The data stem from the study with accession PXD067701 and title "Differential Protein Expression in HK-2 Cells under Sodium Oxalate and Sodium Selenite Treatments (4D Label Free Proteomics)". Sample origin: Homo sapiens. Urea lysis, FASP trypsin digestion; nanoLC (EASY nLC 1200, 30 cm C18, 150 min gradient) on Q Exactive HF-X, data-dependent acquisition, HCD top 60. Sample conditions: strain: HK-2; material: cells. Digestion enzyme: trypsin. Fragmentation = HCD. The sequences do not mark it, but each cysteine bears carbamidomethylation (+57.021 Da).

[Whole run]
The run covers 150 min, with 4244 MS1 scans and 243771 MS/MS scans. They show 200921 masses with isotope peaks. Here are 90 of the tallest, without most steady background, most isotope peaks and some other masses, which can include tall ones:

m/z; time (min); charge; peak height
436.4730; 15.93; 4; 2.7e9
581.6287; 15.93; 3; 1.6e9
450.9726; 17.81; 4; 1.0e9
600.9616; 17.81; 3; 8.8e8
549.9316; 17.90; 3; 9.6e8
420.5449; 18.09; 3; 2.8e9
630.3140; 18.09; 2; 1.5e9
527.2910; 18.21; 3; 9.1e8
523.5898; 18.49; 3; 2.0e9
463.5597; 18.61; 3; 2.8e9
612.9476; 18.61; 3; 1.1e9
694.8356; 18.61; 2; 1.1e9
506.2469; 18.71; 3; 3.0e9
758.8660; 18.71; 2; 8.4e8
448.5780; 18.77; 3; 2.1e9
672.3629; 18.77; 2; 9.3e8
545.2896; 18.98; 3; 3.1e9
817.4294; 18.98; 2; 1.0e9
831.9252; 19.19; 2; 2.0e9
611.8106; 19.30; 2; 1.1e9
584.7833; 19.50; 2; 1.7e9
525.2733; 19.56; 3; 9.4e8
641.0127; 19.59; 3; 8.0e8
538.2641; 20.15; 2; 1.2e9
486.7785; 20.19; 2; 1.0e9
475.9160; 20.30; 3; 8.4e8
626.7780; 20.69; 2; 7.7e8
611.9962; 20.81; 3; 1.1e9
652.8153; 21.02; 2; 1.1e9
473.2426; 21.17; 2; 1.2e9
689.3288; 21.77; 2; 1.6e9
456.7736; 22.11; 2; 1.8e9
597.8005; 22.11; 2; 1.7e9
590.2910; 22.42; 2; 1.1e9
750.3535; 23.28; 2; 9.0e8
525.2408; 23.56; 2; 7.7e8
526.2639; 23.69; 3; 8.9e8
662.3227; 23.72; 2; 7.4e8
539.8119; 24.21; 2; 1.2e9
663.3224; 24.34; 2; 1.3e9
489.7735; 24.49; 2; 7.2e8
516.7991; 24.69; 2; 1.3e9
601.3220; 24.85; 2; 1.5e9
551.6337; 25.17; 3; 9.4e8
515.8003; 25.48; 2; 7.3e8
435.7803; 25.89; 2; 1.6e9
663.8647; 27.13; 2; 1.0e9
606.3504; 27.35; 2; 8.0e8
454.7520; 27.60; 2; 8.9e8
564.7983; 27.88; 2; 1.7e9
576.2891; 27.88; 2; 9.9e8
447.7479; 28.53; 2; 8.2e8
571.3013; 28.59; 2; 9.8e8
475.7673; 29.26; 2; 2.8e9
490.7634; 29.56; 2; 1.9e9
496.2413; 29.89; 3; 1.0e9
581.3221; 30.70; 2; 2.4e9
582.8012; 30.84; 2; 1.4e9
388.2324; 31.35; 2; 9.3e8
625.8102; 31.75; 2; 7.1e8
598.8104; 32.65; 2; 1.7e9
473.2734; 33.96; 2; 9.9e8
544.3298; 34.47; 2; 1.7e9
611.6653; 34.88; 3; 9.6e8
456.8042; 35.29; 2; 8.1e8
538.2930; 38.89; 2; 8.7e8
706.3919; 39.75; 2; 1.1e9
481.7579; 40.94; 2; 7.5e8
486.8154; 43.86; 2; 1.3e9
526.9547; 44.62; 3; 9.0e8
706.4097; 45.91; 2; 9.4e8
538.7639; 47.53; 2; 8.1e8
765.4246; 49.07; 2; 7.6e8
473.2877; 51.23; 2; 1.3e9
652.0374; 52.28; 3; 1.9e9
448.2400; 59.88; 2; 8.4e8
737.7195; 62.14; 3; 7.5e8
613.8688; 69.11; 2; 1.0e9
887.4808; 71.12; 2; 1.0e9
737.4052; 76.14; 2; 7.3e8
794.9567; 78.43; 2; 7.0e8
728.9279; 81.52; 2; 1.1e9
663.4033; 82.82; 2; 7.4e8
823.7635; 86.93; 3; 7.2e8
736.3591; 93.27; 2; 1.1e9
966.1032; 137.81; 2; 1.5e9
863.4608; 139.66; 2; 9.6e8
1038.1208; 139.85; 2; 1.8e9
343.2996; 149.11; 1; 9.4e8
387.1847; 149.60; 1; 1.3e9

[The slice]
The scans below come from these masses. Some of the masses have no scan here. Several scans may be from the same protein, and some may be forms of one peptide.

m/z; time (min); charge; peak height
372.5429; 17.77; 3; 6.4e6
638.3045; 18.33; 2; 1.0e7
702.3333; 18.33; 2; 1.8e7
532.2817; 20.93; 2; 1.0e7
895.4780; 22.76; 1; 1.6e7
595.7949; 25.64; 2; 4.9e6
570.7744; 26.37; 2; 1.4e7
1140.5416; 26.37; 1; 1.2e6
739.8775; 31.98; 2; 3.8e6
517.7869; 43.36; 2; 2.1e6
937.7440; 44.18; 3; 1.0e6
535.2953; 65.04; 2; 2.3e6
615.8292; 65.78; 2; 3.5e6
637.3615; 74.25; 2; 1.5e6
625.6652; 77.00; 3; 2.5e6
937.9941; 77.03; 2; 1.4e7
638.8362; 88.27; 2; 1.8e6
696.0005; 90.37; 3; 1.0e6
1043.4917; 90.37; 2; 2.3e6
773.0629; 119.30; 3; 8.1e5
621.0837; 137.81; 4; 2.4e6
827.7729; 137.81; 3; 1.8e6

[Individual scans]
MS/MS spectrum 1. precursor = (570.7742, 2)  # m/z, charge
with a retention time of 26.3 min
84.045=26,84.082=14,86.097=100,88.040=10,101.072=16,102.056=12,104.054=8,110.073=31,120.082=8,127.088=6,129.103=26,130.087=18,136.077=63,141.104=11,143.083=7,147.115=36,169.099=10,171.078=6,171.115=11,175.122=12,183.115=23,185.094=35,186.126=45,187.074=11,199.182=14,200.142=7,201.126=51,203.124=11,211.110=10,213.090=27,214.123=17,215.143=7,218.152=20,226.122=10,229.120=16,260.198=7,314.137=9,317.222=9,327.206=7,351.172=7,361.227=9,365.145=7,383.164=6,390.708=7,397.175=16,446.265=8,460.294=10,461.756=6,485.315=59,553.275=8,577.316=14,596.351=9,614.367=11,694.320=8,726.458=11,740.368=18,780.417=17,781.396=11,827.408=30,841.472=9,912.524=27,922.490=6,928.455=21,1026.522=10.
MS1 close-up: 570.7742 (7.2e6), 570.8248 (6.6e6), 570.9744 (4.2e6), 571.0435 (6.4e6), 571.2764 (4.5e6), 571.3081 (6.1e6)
Fragment assignments:
m/z 147.115: y1 +K
m/z 218.152: y2 +A
m/z 317.222: y3 +V
m/z 446.265: y4 +E
m/z 577.316: y5 +M
m/z 740.368: y6 +Y
m/z 827.408: y7 +S
m/z 928.455: y8 +T
m/z 213.090: b2 +DP
m/z 314.137: b3 +T
m/z 129.103: y1-H2O
m/z 130.087: y1-NH3
m/z 200.142: y2-H2O
m/z 201.126: y2-NH3
m/z 383.164: b4-H2O
m/z 88.040: a1
m/z 185.094: a2
m/z 84.045: imm. E-H2O
m/z 84.082: imm. K-NH3
m/z 102.056: imm. E
m/z 104.054: imm. M
m/z 136.077: imm. Y
Rank 1: DPTSYMEVAK, very strong, 99%
From: Proton-coupled zinc antiporter SLC30A1 (SLC30A1, Q9Y6M5)

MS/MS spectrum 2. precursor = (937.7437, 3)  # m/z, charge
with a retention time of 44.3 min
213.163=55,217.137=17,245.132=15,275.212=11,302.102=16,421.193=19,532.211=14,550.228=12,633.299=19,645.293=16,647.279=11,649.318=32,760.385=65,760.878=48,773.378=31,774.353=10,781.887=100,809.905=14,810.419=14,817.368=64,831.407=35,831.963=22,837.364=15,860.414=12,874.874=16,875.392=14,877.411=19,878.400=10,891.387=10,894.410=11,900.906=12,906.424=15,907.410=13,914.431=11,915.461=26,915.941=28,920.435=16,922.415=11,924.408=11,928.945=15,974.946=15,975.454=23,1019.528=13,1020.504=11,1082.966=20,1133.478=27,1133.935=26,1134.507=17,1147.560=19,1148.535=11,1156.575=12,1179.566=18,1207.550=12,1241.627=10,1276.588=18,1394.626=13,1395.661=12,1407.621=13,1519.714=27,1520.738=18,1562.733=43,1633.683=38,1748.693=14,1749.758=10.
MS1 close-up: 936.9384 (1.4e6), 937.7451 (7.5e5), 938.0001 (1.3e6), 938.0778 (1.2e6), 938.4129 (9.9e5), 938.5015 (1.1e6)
Fragment assignments:
m/z 275.212: y2 +KK
m/z 1276.588: y12
m/z 1407.621: y13 +M
m/z 1633.683: y15 +PE
m/z 817.368: y15 2+
m/z 1748.693: y16 +D
m/z 874.874: y16 2+
m/z 924.408: y17 2+ +V
m/z 974.946: y18 2+ +T
m/z 1082.966: y20 2+ +SE
m/z 1133.478: y21 2+ +T
m/z 302.102: b3 +GED
m/z 647.279: b6 +PFT
m/z 975.454: y18 2+ isotope
Rank 1: GEDPFTSETVDPEMEGDDNLGGEDKK, strong, 90%
From: A-kinase anchor protein 8 (AKAP8, O43823)

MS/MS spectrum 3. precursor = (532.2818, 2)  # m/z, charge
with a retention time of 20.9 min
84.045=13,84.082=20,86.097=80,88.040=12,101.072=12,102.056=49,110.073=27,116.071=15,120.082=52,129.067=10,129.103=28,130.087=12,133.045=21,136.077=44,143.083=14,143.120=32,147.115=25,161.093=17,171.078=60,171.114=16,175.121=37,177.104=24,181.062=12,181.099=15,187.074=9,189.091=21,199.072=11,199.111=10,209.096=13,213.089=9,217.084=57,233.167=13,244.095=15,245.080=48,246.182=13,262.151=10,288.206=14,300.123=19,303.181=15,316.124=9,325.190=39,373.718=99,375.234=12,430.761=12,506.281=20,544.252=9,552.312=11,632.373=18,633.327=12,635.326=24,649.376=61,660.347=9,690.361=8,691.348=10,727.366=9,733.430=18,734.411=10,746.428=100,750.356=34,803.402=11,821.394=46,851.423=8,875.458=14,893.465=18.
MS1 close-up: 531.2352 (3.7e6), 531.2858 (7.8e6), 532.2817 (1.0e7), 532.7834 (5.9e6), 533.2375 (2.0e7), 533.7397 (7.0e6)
Fragment assignments:
m/z 175.121: y1 +R
m/z 288.206: y2 +L
m/z 649.376: y5 +PTY
m/z 325.190: y5 2+
m/z 746.428: y6 +P
m/z 373.718: y6 2+
m/z 189.091: b2 +ST
m/z 171.078: b2-H2O
m/z 300.123: b3-H2O
m/z 161.093: a2
m/z 84.045: imm. E-H2O
m/z 86.097: imm. L/I
m/z 102.056: imm. E
m/z 136.077: imm. Y
Rank 1: STEPPTYLR, very strong, 99%
From: SWI/SNF-related matrix-associated actin-dependent regulator of chromatin subfamily B member 1 (SMARCB1, Q12824)

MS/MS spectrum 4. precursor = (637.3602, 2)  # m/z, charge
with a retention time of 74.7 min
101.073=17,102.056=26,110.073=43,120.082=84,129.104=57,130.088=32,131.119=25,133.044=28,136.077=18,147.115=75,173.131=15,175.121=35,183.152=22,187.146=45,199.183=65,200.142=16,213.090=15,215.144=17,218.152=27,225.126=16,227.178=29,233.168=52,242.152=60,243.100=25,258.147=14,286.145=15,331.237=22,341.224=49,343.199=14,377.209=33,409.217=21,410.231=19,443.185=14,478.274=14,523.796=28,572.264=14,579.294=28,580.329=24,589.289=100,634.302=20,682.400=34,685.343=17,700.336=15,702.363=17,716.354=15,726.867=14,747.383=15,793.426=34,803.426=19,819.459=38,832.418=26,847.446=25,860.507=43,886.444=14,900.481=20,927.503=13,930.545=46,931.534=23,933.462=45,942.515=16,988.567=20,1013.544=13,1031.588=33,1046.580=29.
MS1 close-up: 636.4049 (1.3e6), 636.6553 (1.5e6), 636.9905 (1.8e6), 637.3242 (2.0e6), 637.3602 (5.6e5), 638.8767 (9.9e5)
Fragment assignments:
m/z 147.115: y1 +K
m/z 931.534: y7
m/z 1046.580: y8 +D
m/z 523.796: y8 2+
m/z 580.329: y9 2+ +L
m/z 129.104: y1-H2O
m/z 130.088: y1-NH3
m/z 200.142: a2
Rank 1: NLDWLSVWIK, weak, 50%; alternatively RAITEAREEAK, very weak, 10%
Another sequence also explains some of the peaks.
From: Anaphase-promoting complex subunit 7 (ANAPC7, Q9UJX3), if the peptide is right

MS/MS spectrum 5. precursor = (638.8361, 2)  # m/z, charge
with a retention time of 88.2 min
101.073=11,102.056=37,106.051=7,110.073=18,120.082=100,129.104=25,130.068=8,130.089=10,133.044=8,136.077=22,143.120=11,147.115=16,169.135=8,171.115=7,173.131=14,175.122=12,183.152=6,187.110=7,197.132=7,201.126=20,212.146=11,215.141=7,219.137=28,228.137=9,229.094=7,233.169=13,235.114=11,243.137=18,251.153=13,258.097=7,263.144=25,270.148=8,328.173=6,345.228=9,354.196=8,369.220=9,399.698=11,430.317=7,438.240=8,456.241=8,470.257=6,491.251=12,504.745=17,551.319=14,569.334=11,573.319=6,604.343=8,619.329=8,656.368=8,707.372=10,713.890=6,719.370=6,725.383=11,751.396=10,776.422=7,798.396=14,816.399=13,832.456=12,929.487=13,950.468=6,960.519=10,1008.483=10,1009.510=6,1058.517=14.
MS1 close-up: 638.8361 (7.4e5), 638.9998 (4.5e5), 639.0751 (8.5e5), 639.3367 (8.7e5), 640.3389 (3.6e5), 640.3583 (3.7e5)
Fragment assignments:
m/z 106.051: y1 +S
m/z 219.137: y2 +L
m/z 270.148: b3 +TPA
m/z 369.220: b4 +V
m/z 456.241: b5 +S
m/z 569.334: b6 +I
m/z 656.368: b7 +S
m/z 816.399: b8 +C
m/z 929.487: b9 +L
m/z 1058.517: b10 +E
m/z 201.126: y2-H2O
m/z 438.240: b5-H2O
m/z 551.319: b6-H2O
m/z 798.396: b8-H2O
m/z 171.115: a2
m/z 102.056: imm. E
m/z 133.044: imm. C(cam)
Rank 1: TPAVSISCLELS, very strong, 99%
From: Proton-coupled zinc antiporter SLC30A1 (SLC30A1, Q9Y6M5)

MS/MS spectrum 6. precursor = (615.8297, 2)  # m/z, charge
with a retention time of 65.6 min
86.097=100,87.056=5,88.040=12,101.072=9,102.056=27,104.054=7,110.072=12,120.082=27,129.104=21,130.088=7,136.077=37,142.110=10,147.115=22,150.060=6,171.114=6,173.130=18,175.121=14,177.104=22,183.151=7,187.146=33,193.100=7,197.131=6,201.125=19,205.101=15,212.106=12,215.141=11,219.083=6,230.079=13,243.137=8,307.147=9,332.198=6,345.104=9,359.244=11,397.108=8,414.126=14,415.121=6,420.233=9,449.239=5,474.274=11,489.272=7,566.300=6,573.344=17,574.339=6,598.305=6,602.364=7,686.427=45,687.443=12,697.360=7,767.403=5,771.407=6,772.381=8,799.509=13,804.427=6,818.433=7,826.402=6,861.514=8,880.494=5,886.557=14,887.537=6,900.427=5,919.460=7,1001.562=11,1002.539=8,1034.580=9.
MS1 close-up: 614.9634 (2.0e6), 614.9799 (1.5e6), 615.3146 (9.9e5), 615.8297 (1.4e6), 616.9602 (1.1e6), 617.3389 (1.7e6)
Fragment assignments:
m/z 175.121: y1 +R
m/z 359.244: y3 +AI
m/z 474.274: y4 +D
m/z 573.344: y5 +V
m/z 686.427: y6 +L
m/z 799.509: y7 +I
m/z 886.557: y8 +S
m/z 1001.562: y9 +D
m/z 230.079: b2 +DN
m/z 345.104: b3 +D
m/z 414.126: b4-H2O
m/z 415.121: b4-NH3
m/z 88.040: a1
m/z 86.097: imm. L/I
m/z 87.056: imm. N
Rank 1: DNDSILVDAIR, very strong, 99%
From: CCR4-NOT transcription complex subunit 3 (CNOT3, O75175)

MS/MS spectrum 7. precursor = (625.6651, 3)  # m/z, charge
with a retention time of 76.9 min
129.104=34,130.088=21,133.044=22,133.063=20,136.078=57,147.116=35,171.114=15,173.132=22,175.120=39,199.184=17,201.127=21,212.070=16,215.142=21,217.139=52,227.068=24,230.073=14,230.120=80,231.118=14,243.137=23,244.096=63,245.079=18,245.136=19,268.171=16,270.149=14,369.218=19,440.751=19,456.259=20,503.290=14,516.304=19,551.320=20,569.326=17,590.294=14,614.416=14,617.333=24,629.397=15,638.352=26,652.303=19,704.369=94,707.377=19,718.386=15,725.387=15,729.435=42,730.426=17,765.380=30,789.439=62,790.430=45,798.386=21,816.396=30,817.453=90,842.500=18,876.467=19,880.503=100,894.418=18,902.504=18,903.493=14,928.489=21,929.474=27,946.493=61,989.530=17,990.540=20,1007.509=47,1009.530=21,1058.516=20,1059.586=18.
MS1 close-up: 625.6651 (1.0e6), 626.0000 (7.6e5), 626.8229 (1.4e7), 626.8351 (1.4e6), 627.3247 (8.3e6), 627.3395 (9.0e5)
Compared with scan 5, this peptide measures about 598.32 Da heavier. Recurring here: scan 5's b3, b4, b6, b8, b9 and b10. Moved by the same mass: scan 5's y1 to 704.369 (y6 here), y2 to 817.453 (y7 here).
Fragment assignments:
m/z 147.116: y1 +K
m/z 503.290: y4 +NLE
m/z 617.333: y5 +N
m/z 704.369: y6 +S
m/z 817.453: y7 +L
m/z 946.493: y8 +E
m/z 1059.586: y9 +L
m/z 270.149: b3 +TPA
m/z 369.218: b4 +V
m/z 456.259: b5 +S
m/z 569.326: b6 +I
m/z 816.396: b8 +SC
m/z 929.474: b9 +L
m/z 1058.516: b10 +E
m/z 129.104: y1-H2O
m/z 130.088: y1-NH3
m/z 243.137: y4-H2O 2+
m/z 928.489: y8-H2O
m/z 551.320: b6-H2O
m/z 638.352: b7-H2O
m/z 798.386: b8-H2O
m/z 171.114: a2
m/z 268.171: internal PAV
m/z 133.044: imm. C(cam)
Rank 1: TPAVSISCLELSNNLEK, very strong, 99%
From: Proton-coupled zinc antiporter SLC30A1 (SLC30A1, Q9Y6M5)

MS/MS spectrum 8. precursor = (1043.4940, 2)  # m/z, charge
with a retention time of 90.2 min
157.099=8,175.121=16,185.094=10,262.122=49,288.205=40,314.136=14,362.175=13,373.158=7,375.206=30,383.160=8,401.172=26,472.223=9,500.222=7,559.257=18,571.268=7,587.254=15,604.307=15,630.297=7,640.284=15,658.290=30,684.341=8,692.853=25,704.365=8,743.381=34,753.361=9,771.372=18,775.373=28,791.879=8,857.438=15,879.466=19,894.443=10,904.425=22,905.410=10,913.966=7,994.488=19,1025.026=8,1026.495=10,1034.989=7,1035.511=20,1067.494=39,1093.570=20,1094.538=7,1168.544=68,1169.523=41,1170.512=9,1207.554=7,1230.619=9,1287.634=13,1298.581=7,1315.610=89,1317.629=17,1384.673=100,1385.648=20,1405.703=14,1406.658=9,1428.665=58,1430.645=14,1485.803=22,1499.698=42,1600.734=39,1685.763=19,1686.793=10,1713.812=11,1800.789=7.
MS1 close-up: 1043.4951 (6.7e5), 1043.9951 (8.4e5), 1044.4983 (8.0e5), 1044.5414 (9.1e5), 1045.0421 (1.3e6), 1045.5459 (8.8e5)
Fragment assignments:
m/z 175.121: y1 +R
m/z 288.205: y2 +I
m/z 604.307: y5 +SND
m/z 775.373: y7 +GN
m/z 904.425: y8 +E
m/z 1067.494: y9 +Y
m/z 1168.544: y10 +T
m/z 1315.610: y11 +F
m/z 1428.665: y12 +L
m/z 1499.698: y13 +A
m/z 1685.763: y14 +W
m/z 1800.789: y15 +D
m/z 185.094: b2 +SP
m/z 401.172: b4 +TD
m/z 587.254: b5 +W
m/z 658.290: b6 +A
m/z 771.372: b7 +L
m/z 1298.581: y11-NH3
m/z 383.160: b4-H2O
m/z 640.284: b6-H2O
m/z 753.361: b7-H2O
m/z 157.099: a2
m/z 559.257: a5
m/z 630.297: a6
m/z 743.381: a7
m/z 1034.989: precursor-NH3 2+
m/z 314.136: internal PTD
m/z 500.222: internal PTDW
m/z 684.341: internal PTDWAL
Rank 1: SPTDWALFTYEGNSNDIR, very strong, 99%
From: Drebrin-like protein (DBNL, Q9UJU6)

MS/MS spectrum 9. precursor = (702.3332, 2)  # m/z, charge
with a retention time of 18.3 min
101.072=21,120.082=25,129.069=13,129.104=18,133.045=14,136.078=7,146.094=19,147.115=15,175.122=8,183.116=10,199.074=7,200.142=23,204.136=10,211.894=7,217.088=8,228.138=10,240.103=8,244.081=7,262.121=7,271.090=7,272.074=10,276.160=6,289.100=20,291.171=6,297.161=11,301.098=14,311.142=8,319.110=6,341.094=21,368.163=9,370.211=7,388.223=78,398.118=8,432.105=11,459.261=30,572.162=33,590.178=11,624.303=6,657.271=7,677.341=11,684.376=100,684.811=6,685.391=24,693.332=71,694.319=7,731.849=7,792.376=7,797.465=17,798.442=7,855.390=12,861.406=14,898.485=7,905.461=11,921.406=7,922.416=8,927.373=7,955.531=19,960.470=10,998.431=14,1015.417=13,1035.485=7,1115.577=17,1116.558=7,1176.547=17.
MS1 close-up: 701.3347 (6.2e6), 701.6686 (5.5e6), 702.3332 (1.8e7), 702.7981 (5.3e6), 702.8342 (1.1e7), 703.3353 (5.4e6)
Fragment assignments:
m/z 147.115: y1 +K
m/z 204.136: y2 +G
m/z 291.171: y3 +S
m/z 388.223: y4 +P
m/z 459.261: y5 +A
m/z 684.376: y7 +PQ
m/z 797.465: y8 +L
m/z 955.531: y10 +GT
m/z 289.100: b2 +QC
m/z 129.104: y1-H2O
m/z 370.211: y4-H2O
m/z 271.090: b2-H2O
m/z 272.074: b2-NH3
m/z 432.105: b3-NH3
m/z 590.178: b5-NH3
m/z 998.431: b9-H2O
m/z 101.072: a1
m/z 693.332: precursor-H2O 2+
m/z 297.161: internal PQA
m/z 301.098: internal CGT-H2O
m/z 319.110: internal CGT
m/z 133.045: imm. C(cam)
Rank 1: QCCGTLPQAPSGK, very strong, 99%
From: Proton-coupled zinc antiporter SLC30A1 (SLC30A1, Q9Y6M5)

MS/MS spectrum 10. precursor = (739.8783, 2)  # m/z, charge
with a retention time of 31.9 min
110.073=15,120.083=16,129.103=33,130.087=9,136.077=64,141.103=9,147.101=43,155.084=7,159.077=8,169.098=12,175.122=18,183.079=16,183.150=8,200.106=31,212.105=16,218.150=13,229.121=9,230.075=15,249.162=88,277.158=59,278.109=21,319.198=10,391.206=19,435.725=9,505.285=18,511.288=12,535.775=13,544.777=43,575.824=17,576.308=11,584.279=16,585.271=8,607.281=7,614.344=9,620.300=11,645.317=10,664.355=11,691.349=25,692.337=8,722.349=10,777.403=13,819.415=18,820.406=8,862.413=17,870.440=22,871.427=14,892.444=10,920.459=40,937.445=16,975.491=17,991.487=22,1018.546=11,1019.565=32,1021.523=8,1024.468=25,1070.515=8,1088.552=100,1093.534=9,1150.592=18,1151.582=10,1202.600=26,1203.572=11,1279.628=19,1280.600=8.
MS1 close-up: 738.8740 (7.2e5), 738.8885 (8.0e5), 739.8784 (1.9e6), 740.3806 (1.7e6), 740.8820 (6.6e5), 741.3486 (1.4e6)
Fragment assignments:
m/z 218.150: y2 +AK
m/z 319.198: y3 +T
m/z 505.285: y4 +W
m/z 620.300: y5 +D
m/z 691.349: y6 +A
m/z 819.415: y7 +Q
m/z 920.459: y8 +T
m/z 991.487: y9 +A
m/z 1088.552: y10 +P
m/z 544.777: y10 2+
m/z 1202.600: y11 +N
m/z 277.158: b2 +IY
m/z 391.206: b3 +N
m/z 129.103: y1-H2O
m/z 130.087: y1-NH3
m/z 1070.515: y10-H2O
m/z 535.775: y10-H2O 2+
m/z 249.162: a2
m/z 141.103: internal PA-CO
m/z 169.098: internal PA
m/z 200.106: internal QA
m/z 212.105: internal NP
m/z 136.077: imm. Y
Rank 1: IYNPATQADWTAK, very strong, 99%
From: Myosin-10 (MYH10, P35580)

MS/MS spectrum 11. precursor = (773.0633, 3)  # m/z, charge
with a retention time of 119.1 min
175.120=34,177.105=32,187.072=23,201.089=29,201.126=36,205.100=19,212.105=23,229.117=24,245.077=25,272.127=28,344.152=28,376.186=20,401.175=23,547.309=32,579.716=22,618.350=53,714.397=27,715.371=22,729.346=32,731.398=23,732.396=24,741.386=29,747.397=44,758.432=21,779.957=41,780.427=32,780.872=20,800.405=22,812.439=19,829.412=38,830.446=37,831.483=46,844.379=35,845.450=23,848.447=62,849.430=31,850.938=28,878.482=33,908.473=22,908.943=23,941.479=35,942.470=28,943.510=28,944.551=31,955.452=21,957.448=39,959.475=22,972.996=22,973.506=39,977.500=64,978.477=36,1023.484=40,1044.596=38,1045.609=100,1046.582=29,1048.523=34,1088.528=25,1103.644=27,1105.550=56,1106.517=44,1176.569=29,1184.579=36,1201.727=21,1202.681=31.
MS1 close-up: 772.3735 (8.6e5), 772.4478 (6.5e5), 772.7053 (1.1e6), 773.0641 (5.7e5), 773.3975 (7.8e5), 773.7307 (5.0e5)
Fragment assignments:
m/z 175.120: y1 +R
m/z 547.309: y4 +MLQ
m/z 618.350: y5 +A
m/z 747.397: y6 +E
m/z 848.447: y7 +T
m/z 977.500: y8 +E
m/z 1048.523: y9 +A
m/z 1105.550: y10 +G
m/z 1176.569: y11 +A
m/z 812.439: b8
m/z 941.479: b9 +E
m/z 959.475: y8-H2O
m/z 1088.528: y10-NH3
m/z 844.379: y16-H2O 2+
Rank 1: VSLQALEAEAEAGAETEAMLQR, strong, 90%
From: NHS-like protein 3 (NHSL3, Q9P206)

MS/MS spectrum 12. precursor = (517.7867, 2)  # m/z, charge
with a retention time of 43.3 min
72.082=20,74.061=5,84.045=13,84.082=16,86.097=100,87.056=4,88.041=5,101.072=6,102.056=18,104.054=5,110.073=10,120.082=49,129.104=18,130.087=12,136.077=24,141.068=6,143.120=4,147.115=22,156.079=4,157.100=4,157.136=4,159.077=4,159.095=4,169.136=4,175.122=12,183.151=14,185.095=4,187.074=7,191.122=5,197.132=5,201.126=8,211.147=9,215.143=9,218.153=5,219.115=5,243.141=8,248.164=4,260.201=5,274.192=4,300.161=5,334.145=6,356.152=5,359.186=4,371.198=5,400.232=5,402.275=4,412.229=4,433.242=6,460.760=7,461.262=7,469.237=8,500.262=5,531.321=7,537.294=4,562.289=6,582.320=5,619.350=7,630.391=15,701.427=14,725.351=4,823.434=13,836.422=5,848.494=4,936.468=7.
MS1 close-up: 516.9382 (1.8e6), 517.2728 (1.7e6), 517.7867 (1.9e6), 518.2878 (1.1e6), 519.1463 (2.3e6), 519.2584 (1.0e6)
Fragment assignments:
m/z 147.115: y1 +K
m/z 218.153: y2 +A
m/z 402.275: y4 +AL
m/z 531.321: y5 +E
m/z 630.391: y6 +V
m/z 701.427: y7 +A
m/z 848.494: y8 +F
m/z 187.074: b2 +AD
m/z 334.145: b3 +F
m/z 129.104: y1-H2O
m/z 130.087: y1-NH3
m/z 201.126: y2-NH3
m/z 159.077: a2
m/z 191.122: internal FA-CO
m/z 219.115: internal FA
m/z 300.161: internal AVE
m/z 371.198: internal AVEA
m/z 72.082: imm. V
m/z 84.045: imm. E-H2O
m/z 84.082: imm. K-NH3
m/z 86.097: imm. L/I
m/z 88.041: imm. D
m/z 102.056: imm. E
m/z 120.082: imm. F
Rank 1: ADFAVEALAK, very strong, 99%
From: Myosin-10 (MYH10, P35580) (or a close relative)

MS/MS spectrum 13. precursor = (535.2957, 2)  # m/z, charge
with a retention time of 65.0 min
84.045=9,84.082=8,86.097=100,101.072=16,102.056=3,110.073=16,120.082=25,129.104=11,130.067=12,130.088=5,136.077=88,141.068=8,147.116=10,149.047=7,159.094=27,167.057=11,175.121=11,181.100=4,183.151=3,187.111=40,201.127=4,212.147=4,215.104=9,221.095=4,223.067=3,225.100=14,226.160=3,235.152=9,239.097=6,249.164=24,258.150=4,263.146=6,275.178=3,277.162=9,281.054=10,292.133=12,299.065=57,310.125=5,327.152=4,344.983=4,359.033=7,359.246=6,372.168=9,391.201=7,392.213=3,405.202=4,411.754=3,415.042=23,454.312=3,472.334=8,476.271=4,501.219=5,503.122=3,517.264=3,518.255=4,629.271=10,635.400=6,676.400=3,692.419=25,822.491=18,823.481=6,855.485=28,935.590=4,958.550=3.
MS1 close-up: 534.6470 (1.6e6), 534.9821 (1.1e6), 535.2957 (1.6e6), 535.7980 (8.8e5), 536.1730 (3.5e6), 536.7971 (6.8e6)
Fragment assignments:
m/z 175.121: y1 +R
m/z 359.246: y3 +LA
m/z 472.334: y4 +L
m/z 635.400: y5 +Y
m/z 692.419: y6 +G
m/z 855.485: y7 +Y
m/z 215.104: b2 +DV
m/z 187.111: a2
m/z 86.097: imm. L/I
m/z 136.077: imm. Y
Rank 1: DVYGYLLAR, moderate, 65%
From: Anaphase-promoting complex subunit 7 (ANAPC7, Q9UJX3), if the peptide is right

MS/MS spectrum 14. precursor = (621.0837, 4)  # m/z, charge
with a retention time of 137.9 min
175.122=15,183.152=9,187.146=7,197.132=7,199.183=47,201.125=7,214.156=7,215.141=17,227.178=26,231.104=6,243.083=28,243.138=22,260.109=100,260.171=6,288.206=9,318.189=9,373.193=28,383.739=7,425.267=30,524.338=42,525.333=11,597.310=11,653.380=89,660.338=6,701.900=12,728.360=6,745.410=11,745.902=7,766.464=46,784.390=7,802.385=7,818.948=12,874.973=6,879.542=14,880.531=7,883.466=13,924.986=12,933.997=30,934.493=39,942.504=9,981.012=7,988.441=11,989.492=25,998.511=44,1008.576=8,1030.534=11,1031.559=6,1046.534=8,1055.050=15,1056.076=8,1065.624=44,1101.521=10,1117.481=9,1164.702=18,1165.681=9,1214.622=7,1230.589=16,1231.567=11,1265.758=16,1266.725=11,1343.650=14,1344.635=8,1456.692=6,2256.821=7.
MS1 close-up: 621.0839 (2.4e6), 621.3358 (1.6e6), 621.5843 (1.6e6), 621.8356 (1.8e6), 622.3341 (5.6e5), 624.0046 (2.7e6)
Fragment assignments:
m/z 175.122: y1 +R
m/z 288.206: y2 +L
m/z 425.267: y3 +H
m/z 524.338: y4 +V
m/z 653.380: y5 +E
m/z 766.464: y6 +I
m/z 383.739: y6 2+
m/z 879.542: y7 +L
m/z 1008.576: y8 +E
m/z 1065.624: y9 +G
m/z 1164.702: y10 +V
m/z 701.900: y12 2+ +HT
m/z 745.410: y13 2+ +S
m/z 818.948: y14 2+ +F
m/z 883.466: y15 2+ +E
m/z 933.997: y16 2+ +T
m/z 998.511: y17 2+ +E
m/z 1055.050: y18 2+ +L
m/z 260.109: b2 +MQ
m/z 373.193: b3 +L
m/z 318.189: y5-H2O 2+
m/z 874.973: y15-NH3 2+
m/z 924.986: y16-H2O 2+
m/z 989.492: y17-H2O 2+
m/z 1046.534: y18-NH3 2+
m/z 243.083: b2-NH3
m/z 597.310: b5-H2O
m/z 1456.692: b13-NH3
m/z 728.360: b13-H2O 2+
m/z 199.183: internal LL-CO
m/z 201.125: internal TV
m/z 215.141: internal LE-CO
m/z 227.178: internal LL
m/z 243.138: internal LE
m/z 934.493: y16 2+ isotope
Rank 1: MQLLETEFSHTVGELIEVHLR, very strong, 99%
From: Mitotic spindle assembly checkpoint protein MAD1 (MAD1L1, Q9Y6D9)

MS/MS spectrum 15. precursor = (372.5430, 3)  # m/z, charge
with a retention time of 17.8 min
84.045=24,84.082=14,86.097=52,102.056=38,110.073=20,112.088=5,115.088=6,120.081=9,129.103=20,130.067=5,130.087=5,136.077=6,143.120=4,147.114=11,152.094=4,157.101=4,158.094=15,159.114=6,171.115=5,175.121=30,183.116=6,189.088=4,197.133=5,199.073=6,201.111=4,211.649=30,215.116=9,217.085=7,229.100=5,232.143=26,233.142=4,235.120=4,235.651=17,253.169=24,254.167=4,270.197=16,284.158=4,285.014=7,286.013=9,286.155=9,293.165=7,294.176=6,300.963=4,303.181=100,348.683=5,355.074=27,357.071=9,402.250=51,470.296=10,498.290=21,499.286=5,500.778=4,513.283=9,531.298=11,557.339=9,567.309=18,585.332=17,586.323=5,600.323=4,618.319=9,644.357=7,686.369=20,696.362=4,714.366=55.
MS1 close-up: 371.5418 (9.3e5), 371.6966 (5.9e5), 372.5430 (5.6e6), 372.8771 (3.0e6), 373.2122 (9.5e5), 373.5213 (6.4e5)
Fragment assignments:
m/z 175.121: y1 +R
m/z 303.181: y2 +Q
m/z 152.094: y2 2+
m/z 402.250: y3 +V
m/z 531.298: y4 +E
m/z 286.155: b2 +ER
m/z 293.165: b4 2+ +LW
m/z 714.366: b5 +E
m/z 158.094: y1-NH3
m/z 513.283: y4-H2O
m/z 567.309: b4-H2O
m/z 284.158: b4-H2O 2+
m/z 696.362: b5-H2O
m/z 348.683: b5-H2O 2+
m/z 102.056: a1
m/z 686.369: a5
m/z 270.197: internal RL
m/z 84.045: imm. E-H2O
m/z 86.097: imm. L/I
m/z 112.088: imm. R-NH3
Rank 1: ERLWEVQR, very strong, 98%
From: RalA-binding protein 1 (RALBP1, Q15311)

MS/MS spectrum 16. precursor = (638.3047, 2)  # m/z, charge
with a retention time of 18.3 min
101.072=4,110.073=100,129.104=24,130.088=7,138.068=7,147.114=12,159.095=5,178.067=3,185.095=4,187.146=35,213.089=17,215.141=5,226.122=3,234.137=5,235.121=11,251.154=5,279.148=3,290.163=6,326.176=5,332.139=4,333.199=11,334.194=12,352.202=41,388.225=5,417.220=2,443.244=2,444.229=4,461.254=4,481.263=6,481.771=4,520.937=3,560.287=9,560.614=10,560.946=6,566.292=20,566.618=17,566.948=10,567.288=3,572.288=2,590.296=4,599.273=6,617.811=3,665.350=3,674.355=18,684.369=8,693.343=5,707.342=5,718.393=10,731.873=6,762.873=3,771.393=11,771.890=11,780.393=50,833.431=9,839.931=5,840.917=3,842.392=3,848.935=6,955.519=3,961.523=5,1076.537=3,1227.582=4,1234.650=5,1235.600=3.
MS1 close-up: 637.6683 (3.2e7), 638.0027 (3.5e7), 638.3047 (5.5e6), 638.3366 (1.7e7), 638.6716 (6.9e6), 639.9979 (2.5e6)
Fragment assignments:
m/z 147.114: y1 +K
m/z 388.225: y4 +PSG
m/z 684.369: y7 +PQA
m/z 955.519: y10 +GTL
m/z 129.104: y1-H2O
m/z 130.088: y1-NH3
m/z 101.072: imm. Q
Rank 1: CCGTLPQAPSGK, very weak, 30%
From: Proton-coupled zinc antiporter SLC30A1 (SLC30A1, Q9Y6M5), if the peptide is right

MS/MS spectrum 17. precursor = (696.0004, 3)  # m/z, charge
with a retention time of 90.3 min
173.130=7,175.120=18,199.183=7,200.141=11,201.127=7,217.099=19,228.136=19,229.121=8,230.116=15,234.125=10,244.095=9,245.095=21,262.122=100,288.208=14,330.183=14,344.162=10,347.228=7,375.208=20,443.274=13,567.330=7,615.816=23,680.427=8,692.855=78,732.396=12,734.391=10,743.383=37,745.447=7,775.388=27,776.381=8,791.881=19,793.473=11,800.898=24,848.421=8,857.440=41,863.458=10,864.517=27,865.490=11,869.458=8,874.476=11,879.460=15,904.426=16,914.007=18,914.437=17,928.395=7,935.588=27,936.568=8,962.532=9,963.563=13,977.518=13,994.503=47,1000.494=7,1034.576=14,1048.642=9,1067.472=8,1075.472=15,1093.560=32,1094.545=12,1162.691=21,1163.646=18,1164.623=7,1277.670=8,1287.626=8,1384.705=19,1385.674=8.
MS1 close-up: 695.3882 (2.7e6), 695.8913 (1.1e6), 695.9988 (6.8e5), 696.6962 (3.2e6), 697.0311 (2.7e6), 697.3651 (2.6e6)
Same neutral mass as scan 8, at another charge and at about the same time. The peaks in common include that scan's y1, y2, y8 and y9.
Fragment assignments:
m/z 175.120: y1 +R
m/z 288.208: y2 +I
m/z 904.426: y8
m/z 1067.472: y9 +Y
Rank 1: SPTDWALFTYEGNSNDIR, weak, 60%
From: Drebrin-like protein (DBNL, Q9UJU6), if the peptide is right

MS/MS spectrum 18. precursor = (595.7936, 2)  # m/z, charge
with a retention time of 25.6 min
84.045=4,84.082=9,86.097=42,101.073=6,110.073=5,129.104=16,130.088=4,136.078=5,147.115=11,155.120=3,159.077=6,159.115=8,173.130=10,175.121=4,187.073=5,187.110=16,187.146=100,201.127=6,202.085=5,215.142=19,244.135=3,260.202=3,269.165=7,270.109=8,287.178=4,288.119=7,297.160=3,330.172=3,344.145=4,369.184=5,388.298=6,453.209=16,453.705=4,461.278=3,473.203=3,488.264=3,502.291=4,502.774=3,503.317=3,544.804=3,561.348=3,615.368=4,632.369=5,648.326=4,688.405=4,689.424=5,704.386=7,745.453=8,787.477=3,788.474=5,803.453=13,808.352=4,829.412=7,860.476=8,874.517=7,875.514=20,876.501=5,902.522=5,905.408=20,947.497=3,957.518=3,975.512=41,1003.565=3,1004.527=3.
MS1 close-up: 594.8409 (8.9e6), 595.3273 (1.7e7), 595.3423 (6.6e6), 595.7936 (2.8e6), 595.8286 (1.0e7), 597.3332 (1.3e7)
Fragment assignments:
m/z 175.121: y1 +R
m/z 648.326: y5
m/z 808.352: y6 +C
m/z 905.408: y7 +P
m/z 453.209: y7 2+
m/z 187.110: b2 +SV
m/z 159.115: a2
m/z 84.045: imm. E-H2O
m/z 86.097: imm. L/I
Rank 1: SVVPCELACR, moderate, 70%
From: Proton-coupled zinc antiporter SLC30A1 (SLC30A1, Q9Y6M5), if the peptide is right

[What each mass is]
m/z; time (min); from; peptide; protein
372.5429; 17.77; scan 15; ERLWEVQR; RALBP1
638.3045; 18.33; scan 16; CCGTLPQAPSGK (only a guess); SLC30A1, if the peptide is right
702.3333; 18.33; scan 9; QCCGTLPQAPSGK; SLC30A1
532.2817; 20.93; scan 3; STEPPTYLR; SMARCB1
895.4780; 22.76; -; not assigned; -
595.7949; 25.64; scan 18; SVVPCELACR (uncertain); SLC30A1, if the peptide is right
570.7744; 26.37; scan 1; DPTSYMEVAK; SLC30A1
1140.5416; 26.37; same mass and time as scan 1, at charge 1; DPTSYMEVAK; SLC30A1
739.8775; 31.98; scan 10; IYNPATQADWTAK; MYH10
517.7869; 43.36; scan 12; ADFAVEALAK; MYH10 (or a close relative)
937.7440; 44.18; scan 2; GEDPFTSETVDPEMEGDDNLGGEDKK; AKAP8
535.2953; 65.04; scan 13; DVYGYLLAR (uncertain); ANAPC7, if the peptide is right
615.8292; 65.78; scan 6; DNDSILVDAIR; CNOT3
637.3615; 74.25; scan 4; NLDWLSVWIK (only a guess); ANAPC7, if the peptide is right
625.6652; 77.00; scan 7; TPAVSISCLELSNNLEK; SLC30A1
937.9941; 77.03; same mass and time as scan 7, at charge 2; TPAVSISCLELSNNLEK; SLC30A1
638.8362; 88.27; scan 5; TPAVSISCLELS; SLC30A1
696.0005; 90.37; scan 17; SPTDWALFTYEGNSNDIR (uncertain); DBNL, if the peptide is right
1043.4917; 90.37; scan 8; SPTDWALFTYEGNSNDIR; DBNL
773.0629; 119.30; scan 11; VSLQALEAEAEAGAETEAMLQR; NHSL3
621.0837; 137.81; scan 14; MQLLETEFSHTVGELIEVHLR; MAD1L1
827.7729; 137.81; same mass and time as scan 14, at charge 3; MQLLETEFSHTVGELIEVHLR; MAD1L1

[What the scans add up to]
- Scans 1, 5, 7 and 9: 4 peptides of Proton-coupled zinc antiporter SLC30A1 (SLC30A1, Q9Y6M5). These scans cover residues 392-401, 445-457 and 462-478 of its 507 residues. Scans 16 and 18 may belong here too.
- Scans 10 and 12: 2 peptides of Myosin-10 (MYH10, P35580). These scans cover residues 21-33 and 417-426 of its 1976 residues. 1 of the peptides could also come from a close relative.